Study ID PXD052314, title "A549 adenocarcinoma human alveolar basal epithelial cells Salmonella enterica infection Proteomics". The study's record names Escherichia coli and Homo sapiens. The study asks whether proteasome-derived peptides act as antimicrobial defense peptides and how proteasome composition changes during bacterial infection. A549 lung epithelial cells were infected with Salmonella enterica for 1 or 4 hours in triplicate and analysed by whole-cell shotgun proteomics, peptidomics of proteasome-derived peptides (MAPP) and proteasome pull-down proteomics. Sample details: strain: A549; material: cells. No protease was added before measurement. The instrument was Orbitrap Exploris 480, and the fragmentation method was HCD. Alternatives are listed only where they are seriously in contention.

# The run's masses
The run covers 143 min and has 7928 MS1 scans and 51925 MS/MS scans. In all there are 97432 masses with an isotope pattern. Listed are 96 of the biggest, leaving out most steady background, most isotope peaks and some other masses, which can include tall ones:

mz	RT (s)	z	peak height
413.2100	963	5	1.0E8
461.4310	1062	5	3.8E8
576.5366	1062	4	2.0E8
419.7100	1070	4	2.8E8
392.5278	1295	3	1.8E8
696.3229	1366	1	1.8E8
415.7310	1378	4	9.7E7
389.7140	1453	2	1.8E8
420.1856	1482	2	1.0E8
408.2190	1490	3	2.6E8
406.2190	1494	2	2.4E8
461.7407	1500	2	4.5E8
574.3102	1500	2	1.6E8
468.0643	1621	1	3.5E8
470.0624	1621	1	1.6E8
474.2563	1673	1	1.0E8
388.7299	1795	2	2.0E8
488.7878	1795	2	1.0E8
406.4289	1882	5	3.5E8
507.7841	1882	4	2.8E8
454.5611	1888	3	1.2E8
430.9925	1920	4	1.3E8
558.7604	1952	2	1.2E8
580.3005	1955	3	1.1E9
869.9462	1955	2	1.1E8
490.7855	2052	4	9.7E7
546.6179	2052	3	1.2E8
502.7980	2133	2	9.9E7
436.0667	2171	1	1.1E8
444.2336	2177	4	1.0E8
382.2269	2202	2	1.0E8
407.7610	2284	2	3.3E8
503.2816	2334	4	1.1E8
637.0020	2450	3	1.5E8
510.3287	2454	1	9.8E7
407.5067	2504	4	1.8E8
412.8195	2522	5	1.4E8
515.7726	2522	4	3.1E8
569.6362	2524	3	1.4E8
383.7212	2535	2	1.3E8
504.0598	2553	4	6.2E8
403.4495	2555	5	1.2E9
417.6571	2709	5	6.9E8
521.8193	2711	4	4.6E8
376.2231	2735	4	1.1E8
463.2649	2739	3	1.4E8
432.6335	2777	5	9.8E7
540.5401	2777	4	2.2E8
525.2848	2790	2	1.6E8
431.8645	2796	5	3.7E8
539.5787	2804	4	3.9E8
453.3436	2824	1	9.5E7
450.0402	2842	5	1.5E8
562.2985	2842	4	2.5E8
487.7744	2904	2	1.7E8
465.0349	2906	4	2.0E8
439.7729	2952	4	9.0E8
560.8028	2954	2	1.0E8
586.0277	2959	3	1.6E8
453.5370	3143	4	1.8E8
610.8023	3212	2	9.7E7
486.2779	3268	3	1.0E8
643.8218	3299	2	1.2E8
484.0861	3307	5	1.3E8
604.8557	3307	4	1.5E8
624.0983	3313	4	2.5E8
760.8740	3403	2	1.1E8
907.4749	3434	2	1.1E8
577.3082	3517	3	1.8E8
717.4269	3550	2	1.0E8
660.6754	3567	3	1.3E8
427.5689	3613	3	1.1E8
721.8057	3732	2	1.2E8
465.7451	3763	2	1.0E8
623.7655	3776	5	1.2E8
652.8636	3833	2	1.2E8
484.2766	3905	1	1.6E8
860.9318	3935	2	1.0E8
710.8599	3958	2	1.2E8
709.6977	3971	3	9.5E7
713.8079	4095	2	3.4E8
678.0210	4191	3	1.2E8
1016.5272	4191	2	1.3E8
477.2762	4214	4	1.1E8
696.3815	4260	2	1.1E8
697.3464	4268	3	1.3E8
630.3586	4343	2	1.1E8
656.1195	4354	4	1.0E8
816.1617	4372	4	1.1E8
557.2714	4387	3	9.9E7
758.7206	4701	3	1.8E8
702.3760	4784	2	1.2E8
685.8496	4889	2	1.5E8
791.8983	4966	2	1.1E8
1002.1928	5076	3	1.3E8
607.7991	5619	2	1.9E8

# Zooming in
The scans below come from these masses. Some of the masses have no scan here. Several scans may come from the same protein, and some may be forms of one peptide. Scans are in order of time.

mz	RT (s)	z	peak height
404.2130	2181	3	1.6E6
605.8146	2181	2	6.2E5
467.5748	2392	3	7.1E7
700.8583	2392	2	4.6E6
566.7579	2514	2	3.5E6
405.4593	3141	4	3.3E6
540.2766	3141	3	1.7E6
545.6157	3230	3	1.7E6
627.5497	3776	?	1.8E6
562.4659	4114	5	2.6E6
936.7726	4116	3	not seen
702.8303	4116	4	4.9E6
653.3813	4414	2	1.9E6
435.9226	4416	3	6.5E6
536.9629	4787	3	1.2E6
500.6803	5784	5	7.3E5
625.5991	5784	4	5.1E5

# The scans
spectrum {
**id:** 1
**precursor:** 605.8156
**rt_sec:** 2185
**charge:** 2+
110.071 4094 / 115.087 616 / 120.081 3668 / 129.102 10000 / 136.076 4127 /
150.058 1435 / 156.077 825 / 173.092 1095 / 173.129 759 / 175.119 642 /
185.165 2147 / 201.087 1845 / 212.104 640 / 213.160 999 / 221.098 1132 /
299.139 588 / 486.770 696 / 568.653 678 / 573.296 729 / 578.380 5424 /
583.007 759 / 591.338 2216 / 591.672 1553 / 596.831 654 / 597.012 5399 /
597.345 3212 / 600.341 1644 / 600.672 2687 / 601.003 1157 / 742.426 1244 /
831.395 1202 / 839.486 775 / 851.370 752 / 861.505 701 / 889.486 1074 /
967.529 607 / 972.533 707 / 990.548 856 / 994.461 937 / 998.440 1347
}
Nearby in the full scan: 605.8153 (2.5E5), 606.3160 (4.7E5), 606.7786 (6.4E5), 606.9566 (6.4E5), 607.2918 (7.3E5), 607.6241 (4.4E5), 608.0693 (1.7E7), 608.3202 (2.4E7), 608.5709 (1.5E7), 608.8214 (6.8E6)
Matched peaks:
- 150.058: y(1) +M
- 221.098: y(2) +A
- 742.426: b(6)
- 889.486: b(7) +F
- 990.548: b(8) +T
- 597.345: b(5)-NH3
- 972.533: b(8)-H2O
- 486.770: b(8)-H2O 2+
- 861.505: a(7)
- 120.081: imm F
Peptide: KRISEQFTAM (0.90)
From: Tubulin beta chain (TUBB, P07437) (or a close relative)

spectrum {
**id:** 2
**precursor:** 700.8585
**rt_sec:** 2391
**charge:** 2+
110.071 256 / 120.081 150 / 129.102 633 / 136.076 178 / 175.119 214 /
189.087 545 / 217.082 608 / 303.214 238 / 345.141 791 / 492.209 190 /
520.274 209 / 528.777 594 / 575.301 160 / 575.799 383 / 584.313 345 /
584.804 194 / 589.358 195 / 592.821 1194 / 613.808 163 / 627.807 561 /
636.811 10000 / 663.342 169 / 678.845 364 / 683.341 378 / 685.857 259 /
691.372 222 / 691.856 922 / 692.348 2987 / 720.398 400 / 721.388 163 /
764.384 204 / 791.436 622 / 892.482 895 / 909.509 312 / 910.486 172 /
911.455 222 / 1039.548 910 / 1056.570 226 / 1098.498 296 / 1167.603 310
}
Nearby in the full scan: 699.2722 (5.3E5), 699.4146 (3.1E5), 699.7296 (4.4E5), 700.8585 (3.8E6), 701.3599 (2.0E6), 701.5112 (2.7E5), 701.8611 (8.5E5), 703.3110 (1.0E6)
Matched peaks:
- 303.214: y(2) +RK
- 909.509: y(7)
- 1056.570: y(8) +F
- 592.821: y(9) 2+ +Q
- 217.082: b(2) +SE
- 345.141: b(3) +Q
- 492.209: b(4) +F
- 1098.498: b(9)
- 627.807: b(10) 2+ +R
- 129.102: y(1)-H2O
- 589.358: y(4)-NH3
- 720.398: y(5)-NH3
- 791.436: y(6)-NH3
- 892.482: y(7)-NH3
- 1039.548: y(8)-NH3
- 520.274: y(8)-NH3 2+
- 1167.603: y(9)-NH3
- 584.313: y(9)-NH3 2+
- 189.087: a(2)
- 691.856: precursor-H2O 2+
- 692.348: precursor-NH3 2+
- 120.081: imm F
Peptide: SEQFTAMFRRK (0.99)
From: Tubulin beta chain (TUBB, P07437) (or a close relative)

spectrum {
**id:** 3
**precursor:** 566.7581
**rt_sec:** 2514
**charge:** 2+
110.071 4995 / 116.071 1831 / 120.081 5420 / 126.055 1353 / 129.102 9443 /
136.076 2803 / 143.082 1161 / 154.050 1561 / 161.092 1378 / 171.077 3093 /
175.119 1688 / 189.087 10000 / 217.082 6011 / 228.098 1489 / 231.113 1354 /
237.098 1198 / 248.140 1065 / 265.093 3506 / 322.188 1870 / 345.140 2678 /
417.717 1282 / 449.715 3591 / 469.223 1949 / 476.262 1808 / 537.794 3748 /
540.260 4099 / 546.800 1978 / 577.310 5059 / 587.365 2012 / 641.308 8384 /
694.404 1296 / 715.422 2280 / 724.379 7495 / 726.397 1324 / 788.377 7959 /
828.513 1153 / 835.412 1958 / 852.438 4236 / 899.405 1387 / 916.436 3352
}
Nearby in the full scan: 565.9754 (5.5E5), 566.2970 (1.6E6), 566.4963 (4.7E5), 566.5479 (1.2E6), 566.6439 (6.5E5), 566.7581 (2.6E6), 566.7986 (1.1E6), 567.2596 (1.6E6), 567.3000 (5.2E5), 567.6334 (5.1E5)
Against scan 2, this peptide measures about 268.20 Da lighter. The peaks in common include that scan's b(2) and b(3). Moved by the same mass: that scan's y(7) to 641.308 (y(5) here), y(8) to 788.377 (y(6) here).
Matched peaks:
- 175.119: y(1) +R
- 322.188: y(2) +F
- 469.223: y(3) +M(ox)
- 540.260: y(4) +A
- 641.308: y(5) +T
- 788.377: y(6) +F
- 916.436: y(7) +Q
- 217.082: b(2) +SE
- 345.140: b(3) +Q
- 476.262: y(4)-CH4SO
- 577.310: y(5)-CH4SO
- 724.379: y(6)-CH4SO
- 852.438: y(7)-CH4SO
- 899.405: y(7)-NH3
- 449.715: y(7)-H2O 2+
- 189.087: a(2)
- 120.081: imm F
Peptide: SEQFTAM(ox)FR (0.99)
From: Tubulin beta chain (TUBB, P07437) (or a close relative)

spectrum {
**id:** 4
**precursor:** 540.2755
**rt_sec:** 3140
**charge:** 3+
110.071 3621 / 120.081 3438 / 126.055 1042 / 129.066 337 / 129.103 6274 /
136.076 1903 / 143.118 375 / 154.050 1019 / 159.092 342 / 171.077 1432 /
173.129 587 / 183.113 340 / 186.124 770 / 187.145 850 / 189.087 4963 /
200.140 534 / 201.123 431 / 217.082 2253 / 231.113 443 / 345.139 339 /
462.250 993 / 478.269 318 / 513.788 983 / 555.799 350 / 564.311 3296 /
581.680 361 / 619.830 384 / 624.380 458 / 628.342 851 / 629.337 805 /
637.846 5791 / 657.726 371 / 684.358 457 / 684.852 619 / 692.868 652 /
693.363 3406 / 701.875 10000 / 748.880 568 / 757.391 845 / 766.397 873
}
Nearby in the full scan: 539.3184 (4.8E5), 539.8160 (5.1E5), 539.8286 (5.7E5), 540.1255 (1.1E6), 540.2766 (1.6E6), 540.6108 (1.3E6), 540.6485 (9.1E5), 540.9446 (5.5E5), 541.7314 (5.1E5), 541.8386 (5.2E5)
Against scan 2, the neutral mass is about 218.10 Da heavier. Shared peaks include scan 2's b(2) and b(3). Moved by the same mass, divided by the ion's charge: that scan's y(9) 2+ to 701.875 (y(11) 2+ here).
Matched peaks:
- 183.113: y(3) 2+ +KAF
- 478.269: y(7) 2+
- 513.788: y(8) 2+ +A
- 564.311: y(9) 2+ +T
- 637.846: y(10) 2+ +F
- 701.875: y(11) 2+ +Q
- 766.397: y(12) 2+ +E
- 217.082: b(2) +SE
- 345.139: b(3) +Q
- 555.799: y(9)-NH3 2+
- 629.337: y(10)-NH3 2+
- 692.868: y(11)-H2O 2+
- 693.363: y(11)-NH3 2+
- 757.391: y(12)-H2O 2+
- 189.087: a(2)
- 200.140: int. KA
- 120.081: imm F
Peptide: SEQFTAMFRRKAF (0.99)
From: Tubulin beta chain (TUBB, P07437) (or a close relative)

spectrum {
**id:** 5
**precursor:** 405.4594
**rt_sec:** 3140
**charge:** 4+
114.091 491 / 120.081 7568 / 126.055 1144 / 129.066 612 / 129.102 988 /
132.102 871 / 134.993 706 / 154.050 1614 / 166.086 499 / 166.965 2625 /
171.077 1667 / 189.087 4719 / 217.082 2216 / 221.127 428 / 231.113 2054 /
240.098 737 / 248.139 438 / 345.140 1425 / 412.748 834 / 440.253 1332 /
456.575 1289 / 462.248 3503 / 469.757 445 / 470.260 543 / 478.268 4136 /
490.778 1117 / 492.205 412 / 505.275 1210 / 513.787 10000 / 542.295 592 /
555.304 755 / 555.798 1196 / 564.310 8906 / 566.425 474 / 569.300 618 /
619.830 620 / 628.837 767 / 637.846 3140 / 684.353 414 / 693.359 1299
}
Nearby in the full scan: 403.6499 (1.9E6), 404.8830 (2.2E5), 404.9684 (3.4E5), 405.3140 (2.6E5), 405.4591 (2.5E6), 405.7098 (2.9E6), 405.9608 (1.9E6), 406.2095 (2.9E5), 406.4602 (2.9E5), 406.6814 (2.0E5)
Same neutral mass as scan 4, in a different charge state and at about the same time. Shared peaks include scan 4's b(2), b(3), y(7) 2+, y(8) 2+, y(9) 2+ and y(10) 2+.
Matched peaks:
- 166.086: y(1) +F
- 412.748: y(6) 2+
- 478.268: y(7) 2+ +M
- 513.787: y(8) 2+ +A
- 564.310: y(9) 2+ +T
- 637.846: y(10) 2+ +F
- 217.082: b(2) +SE
- 345.140: b(3) +Q
- 492.205: b(4) +F
- 469.757: y(7)-NH3 2+
- 505.275: y(8)-NH3 2+
- 555.304: y(9)-H2O 2+
- 555.798: y(9)-NH3 2+
- 628.837: y(10)-H2O 2+
- 693.359: y(11)-NH3 2+
- 189.087: a(2)
- 120.081: imm F
Peptide: SEQFTAMFRRKAF (0.99)
From: Tubulin beta chain (TUBB, P07437) (or a close relative)

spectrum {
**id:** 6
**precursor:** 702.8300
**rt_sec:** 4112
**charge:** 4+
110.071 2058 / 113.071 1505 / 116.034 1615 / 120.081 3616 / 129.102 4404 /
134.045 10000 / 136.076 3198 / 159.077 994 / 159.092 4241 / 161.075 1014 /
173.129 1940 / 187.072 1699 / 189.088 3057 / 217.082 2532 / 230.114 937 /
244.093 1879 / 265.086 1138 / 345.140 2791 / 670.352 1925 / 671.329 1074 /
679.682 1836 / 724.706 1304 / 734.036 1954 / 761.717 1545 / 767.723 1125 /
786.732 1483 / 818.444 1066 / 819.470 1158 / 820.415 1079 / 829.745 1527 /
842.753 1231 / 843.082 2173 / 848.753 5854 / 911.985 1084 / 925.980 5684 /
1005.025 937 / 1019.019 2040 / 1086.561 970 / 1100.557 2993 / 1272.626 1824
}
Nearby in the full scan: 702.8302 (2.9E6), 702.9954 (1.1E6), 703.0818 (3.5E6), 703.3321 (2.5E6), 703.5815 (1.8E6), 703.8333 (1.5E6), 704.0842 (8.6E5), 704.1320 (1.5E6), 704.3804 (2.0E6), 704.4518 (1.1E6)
Matched peaks:
- 134.045: y(1) +D
- 265.086: y(2) +M
- 217.082: b(2) +SE
- 345.140: b(3) +Q
- 925.980: b(15) 2+
- 1019.019: b(16) 2+ +W
- 679.682: b(16) 3+
- 1100.557: b(17) 2+ +Y
- 734.036: b(17) 3+
- 767.723: b(18) 3+ +T
- 786.732: b(19) 3+ +G
- 829.745: b(20) 3+ +E
- 1272.626: b(21) 2+ +G
- 848.753: b(21) 3+
- 116.034: y(1)-H2O
- 189.088: a(2)
- 159.077: int. TG
- 187.072: int. GE
- 244.093: int. GEG
- 110.071: imm H
- 120.081: imm F
- 136.076: imm Y
- 159.092: imm W
Peptide: SEQFTAMFRRKAFLHWYTGEGMD (0.90)
From: Tubulin beta chain (TUBB, P07437) (or a close relative)

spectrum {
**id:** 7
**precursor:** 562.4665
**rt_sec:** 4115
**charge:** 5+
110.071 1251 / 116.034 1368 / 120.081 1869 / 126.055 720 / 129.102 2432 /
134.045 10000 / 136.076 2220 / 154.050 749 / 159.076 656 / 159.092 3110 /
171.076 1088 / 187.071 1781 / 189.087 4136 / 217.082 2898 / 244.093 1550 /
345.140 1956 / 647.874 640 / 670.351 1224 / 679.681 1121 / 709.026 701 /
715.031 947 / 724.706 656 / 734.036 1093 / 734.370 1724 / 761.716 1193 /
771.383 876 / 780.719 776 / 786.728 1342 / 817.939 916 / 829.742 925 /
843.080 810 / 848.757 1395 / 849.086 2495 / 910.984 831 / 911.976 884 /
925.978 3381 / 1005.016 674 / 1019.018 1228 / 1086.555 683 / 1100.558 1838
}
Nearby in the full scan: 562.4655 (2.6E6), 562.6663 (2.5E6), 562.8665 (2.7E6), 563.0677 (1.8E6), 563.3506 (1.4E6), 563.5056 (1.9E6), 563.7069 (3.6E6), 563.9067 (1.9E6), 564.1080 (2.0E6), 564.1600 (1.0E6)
Same neutral mass as scan 6, at another charge and at about the same time. The peaks in common include that scan's b(15) 2+, b(16) 2+, b(16) 3+, b(17) 2+, b(17) 3+, b(19) 3+, b(20) 3+ and y(1).
Matched peaks:
- 134.045: y(1) +D
- 217.082: b(2) +SE
- 345.140: b(3) +Q
- 925.978: b(15) 2+
- 1019.018: b(16) 2+ +W
- 679.681: b(16) 3+
- 1100.558: b(17) 2+ +Y
- 734.036: b(17) 3+
- 786.728: b(19) 3+ +TG
- 829.742: b(20) 3+ +E
- 116.034: y(1)-H2O
- 189.087: a(2)
- 159.076: int. TG
- 187.071: int. GE
- 244.093: int. GEG
- 110.071: imm H
- 120.081: imm F
- 136.076: imm Y
- 159.092: imm W
- 734.370: b(17) 3+ 13C
Peptide: SEQFTAMFRRKAFLHWYTGEGMD (0.90)
From: Tubulin beta chain (TUBB, P07437) (or a close relative)

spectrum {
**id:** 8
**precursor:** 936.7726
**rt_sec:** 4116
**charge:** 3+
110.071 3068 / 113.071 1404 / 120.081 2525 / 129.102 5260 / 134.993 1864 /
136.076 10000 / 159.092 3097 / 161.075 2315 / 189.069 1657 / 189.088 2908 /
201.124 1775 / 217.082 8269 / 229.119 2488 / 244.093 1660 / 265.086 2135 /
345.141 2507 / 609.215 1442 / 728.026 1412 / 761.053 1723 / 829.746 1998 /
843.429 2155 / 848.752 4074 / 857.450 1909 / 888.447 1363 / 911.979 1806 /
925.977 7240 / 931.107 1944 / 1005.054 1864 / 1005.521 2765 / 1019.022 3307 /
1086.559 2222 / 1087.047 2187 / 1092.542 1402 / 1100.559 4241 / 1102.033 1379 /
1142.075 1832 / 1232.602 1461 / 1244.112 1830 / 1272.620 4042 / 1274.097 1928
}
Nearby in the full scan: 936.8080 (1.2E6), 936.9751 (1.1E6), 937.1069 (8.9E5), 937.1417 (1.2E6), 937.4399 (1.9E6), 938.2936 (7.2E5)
The same neutral mass as scan 7, in a different charge state and at about the same time. The peaks in common include scan 7's b(2), b(3), b(15) 2+, b(16) 2+ and b(17) 2+.
Matched peaks:
- 265.086: y(2) +MD
- 609.215: y(6)
- 1232.602: y(20) 2+
- 217.082: b(2) +SE
- 345.141: b(3) +Q
- 857.450: b(14) 2+
- 925.977: b(15) 2+ +H
- 1019.022: b(16) 2+ +W
- 1100.559: b(17) 2+ +Y
- 1244.112: b(20) 2+ +TGE
- 1272.620: b(21) 2+ +G
- 1142.075: b(18)-H2O 2+
- 189.088: a(2)
- 931.107: precursor-NH3 3+
- 161.075: int. GM-CO
- 189.069: int. GM
- 244.093: int. GEG
- 110.071: imm H
- 120.081: imm F
- 136.076: imm Y
- 159.092: imm W
Peptide: SEQFTAMFRRKAFLHWYTGEGMD (0.90)
From: Tubulin beta chain (TUBB, P07437) (or a close relative)

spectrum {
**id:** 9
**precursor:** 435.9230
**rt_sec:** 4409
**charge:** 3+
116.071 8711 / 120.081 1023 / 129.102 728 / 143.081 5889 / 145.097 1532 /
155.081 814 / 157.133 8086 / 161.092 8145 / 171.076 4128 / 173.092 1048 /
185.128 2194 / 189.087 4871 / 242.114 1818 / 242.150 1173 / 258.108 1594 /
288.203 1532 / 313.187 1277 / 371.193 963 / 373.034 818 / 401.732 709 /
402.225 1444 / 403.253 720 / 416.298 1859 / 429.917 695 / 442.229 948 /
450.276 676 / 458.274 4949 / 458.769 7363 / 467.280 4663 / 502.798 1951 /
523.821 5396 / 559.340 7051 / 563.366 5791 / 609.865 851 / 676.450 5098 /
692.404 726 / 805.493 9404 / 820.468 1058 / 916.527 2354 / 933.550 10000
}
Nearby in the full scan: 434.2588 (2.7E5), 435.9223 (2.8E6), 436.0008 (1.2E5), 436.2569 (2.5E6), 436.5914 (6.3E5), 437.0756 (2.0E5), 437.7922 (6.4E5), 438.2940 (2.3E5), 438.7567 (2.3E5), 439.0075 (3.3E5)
Matched peaks:
- 288.203: y(2) +RI
- 416.298: y(3) +K
- 563.366: y(4) +F
- 676.450: y(5) +L
- 805.493: y(6) +E
- 403.253: y(6) 2+
- 933.550: y(7) +Q
- 467.280: y(7) 2+
- 523.821: y(8) 2+ +I
- 559.340: y(9) 2+ +A
- 609.865: y(10) 2+ +T
- 189.087: b(2) +ST
- 916.527: y(7)-NH3
- 458.274: y(7)-H2O 2+
- 458.769: y(7)-NH3 2+
- 171.076: b(2)-H2O
- 242.114: b(3)-H2O
- 161.092: a(2)
- 429.917: precursor-H2O 3+
- 145.097: int. TA-CO
- 155.081: int. TA-H2O
- 157.133: int. AI-CO
- 173.092: int. TA
- 185.128: int. AI
- 242.150: int. IQ
- 258.108: int. QE
- 313.187: int. AIQ
- 371.193: int. IQE
- 442.229: int. AIQE
- 120.081: imm F
Peptide: STAIQELFKRI (0.99)
From: Tubulin beta chain (TUBB, P07437) (or a close relative)

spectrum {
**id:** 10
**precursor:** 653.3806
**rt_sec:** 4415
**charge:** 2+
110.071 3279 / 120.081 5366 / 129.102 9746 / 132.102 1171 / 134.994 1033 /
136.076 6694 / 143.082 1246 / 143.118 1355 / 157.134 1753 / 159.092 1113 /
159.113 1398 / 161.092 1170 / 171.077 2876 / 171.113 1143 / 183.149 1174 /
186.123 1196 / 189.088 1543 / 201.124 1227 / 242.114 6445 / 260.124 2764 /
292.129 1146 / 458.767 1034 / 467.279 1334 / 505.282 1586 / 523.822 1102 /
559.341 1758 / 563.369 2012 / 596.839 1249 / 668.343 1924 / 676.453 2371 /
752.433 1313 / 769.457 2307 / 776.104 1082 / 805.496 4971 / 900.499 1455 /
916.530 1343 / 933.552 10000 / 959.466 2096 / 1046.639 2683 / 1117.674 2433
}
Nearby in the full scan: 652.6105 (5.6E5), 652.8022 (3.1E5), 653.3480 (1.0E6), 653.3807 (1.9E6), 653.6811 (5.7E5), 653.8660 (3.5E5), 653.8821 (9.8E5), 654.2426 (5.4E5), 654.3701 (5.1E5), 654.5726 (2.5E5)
The same neutral mass as scan 9, at another charge and at about the same time. Shared peaks include that scan's b(2), y(4), y(5), y(6), y(7), y(7) 2+, y(8) 2+ and y(9) 2+.
Matched peaks:
- 132.102: y(1) +I
- 563.369: y(4) +FKR
- 676.453: y(5) +L
- 805.496: y(6) +E
- 933.552: y(7) +Q
- 467.279: y(7) 2+
- 1046.639: y(8) +I
- 523.822: y(8) 2+
- 1117.674: y(9) +A
- 559.341: y(9) 2+
- 189.088: b(2) +ST
- 260.124: b(3) +A
- 916.530: y(7)-NH3
- 458.767: y(7)-NH3 2+
- 171.077: b(2)-H2O
- 242.114: b(3)-H2O
- 161.092: a(2)
- 120.081: imm F
Peptide: STAIQELFKRI (0.99)
From: Tubulin beta chain (TUBB, P07437) (or a close relative)

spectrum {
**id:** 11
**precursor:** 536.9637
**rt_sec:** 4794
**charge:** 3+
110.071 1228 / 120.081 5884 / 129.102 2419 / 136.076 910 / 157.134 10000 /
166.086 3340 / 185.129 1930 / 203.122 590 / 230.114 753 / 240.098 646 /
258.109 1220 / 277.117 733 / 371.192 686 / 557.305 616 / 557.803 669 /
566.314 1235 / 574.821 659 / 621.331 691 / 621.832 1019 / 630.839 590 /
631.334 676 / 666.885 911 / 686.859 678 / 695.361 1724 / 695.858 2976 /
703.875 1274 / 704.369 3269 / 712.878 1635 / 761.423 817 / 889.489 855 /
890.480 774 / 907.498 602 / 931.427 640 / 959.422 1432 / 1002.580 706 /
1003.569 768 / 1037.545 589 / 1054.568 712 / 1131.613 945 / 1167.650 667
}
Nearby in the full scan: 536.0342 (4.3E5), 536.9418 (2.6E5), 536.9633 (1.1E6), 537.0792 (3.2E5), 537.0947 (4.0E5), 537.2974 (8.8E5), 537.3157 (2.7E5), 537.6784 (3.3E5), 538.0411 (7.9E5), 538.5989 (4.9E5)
Matched peaks:
- 166.086: y(1) +F
- 907.498: y(7)
- 1054.568: y(8) +F
- 1167.650: y(9) +L
- 712.878: y(11) 2+ +QE
- 185.129: b(2) +AI
- 277.117: y(2)-NH3
- 889.489: y(7)-H2O
- 890.480: y(7)-NH3
- 1037.545: y(8)-NH3
- 703.875: y(11)-H2O 2+
- 704.369: y(11)-NH3 2+
- 157.134: a(2)
- 230.114: int. QE-CO
- 240.098: int. QE-H2O
- 258.109: int. QE
- 371.192: int. IQE
- 120.081: imm F
Peptide: AIQELFKRISEQF (0.90)
From: Tubulin beta chain (TUBB, P07437) (or a close relative)

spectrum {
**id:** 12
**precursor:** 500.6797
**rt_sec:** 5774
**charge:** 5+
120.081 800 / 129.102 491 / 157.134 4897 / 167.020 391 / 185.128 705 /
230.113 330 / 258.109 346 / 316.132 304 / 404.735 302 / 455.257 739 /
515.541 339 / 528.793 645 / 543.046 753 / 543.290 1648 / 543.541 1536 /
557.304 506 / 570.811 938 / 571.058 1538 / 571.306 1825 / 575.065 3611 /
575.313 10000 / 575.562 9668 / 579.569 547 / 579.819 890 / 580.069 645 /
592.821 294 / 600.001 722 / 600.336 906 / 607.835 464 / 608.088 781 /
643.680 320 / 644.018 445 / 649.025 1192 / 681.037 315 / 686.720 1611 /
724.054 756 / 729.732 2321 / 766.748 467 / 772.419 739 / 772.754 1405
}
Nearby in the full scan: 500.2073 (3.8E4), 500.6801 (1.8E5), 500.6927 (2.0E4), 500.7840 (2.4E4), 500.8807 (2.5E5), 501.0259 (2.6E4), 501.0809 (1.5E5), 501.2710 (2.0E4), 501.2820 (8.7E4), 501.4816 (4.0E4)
Matched peaks:
- 404.735: y(6) 2+
- 455.257: y(7) 2+ +T
- 528.793: y(8) 2+ +F
- 592.821: y(9) 2+ +Q
- 557.304: y(13) 3+
- 600.001: y(14) 3+ +K
- 649.025: y(15) 3+ +F
- 686.720: y(16) 3+ +L
- 729.732: y(17) 3+ +E
- 772.419: y(18) 3+ +Q
- 185.128: b(2) +AI
- 129.102: y(1)-H2O
- 157.134: a(2)
- 120.081: imm F
- 600.336: y(14) 3+ 13C
- 772.754: y(18) 3+ 13C
Peptide: AIQELFKRISEQFTAMFRRK (0.99)
From: Tubulin beta chain (TUBB, P07437) (or a close relative)

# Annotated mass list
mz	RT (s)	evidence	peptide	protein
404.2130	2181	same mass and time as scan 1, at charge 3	KRISEQFTAM	TUBB (or a close relative)
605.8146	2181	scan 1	KRISEQFTAM	TUBB (or a close relative)
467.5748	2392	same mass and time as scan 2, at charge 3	SEQFTAMFRRK	TUBB (or a close relative)
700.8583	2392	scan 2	SEQFTAMFRRK	TUBB (or a close relative)
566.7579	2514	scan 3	SEQFTAM(ox)FR	TUBB (or a close relative)
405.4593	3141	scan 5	SEQFTAMFRRKAF	TUBB (or a close relative)
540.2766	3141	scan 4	SEQFTAMFRRKAF	TUBB (or a close relative)
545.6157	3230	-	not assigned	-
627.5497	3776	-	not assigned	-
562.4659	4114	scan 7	SEQFTAMFRRKAFLHWYTGEGMD	TUBB (or a close relative)
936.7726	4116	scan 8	SEQFTAMFRRKAFLHWYTGEGMD	TUBB (or a close relative)
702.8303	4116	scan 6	SEQFTAMFRRKAFLHWYTGEGMD	TUBB (or a close relative)
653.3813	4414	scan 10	STAIQELFKRI	TUBB (or a close relative)
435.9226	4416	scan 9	STAIQELFKRI	TUBB (or a close relative)
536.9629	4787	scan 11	AIQELFKRISEQF	TUBB (or a close relative)
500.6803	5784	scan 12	AIQELFKRISEQFTAMFRRK	TUBB (or a close relative)
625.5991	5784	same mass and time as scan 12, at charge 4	AIQELFKRISEQFTAMFRRK	TUBB (or a close relative)

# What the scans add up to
- Scans 1, 2, 3, 4, 5, 6, 7, 8, 9, 10, 11 and 12: 8 peptides of Tubulin beta chain (TUBB, P07437). These scans cover residues 371-404 of its 444 residues. Each could also come from a close relative.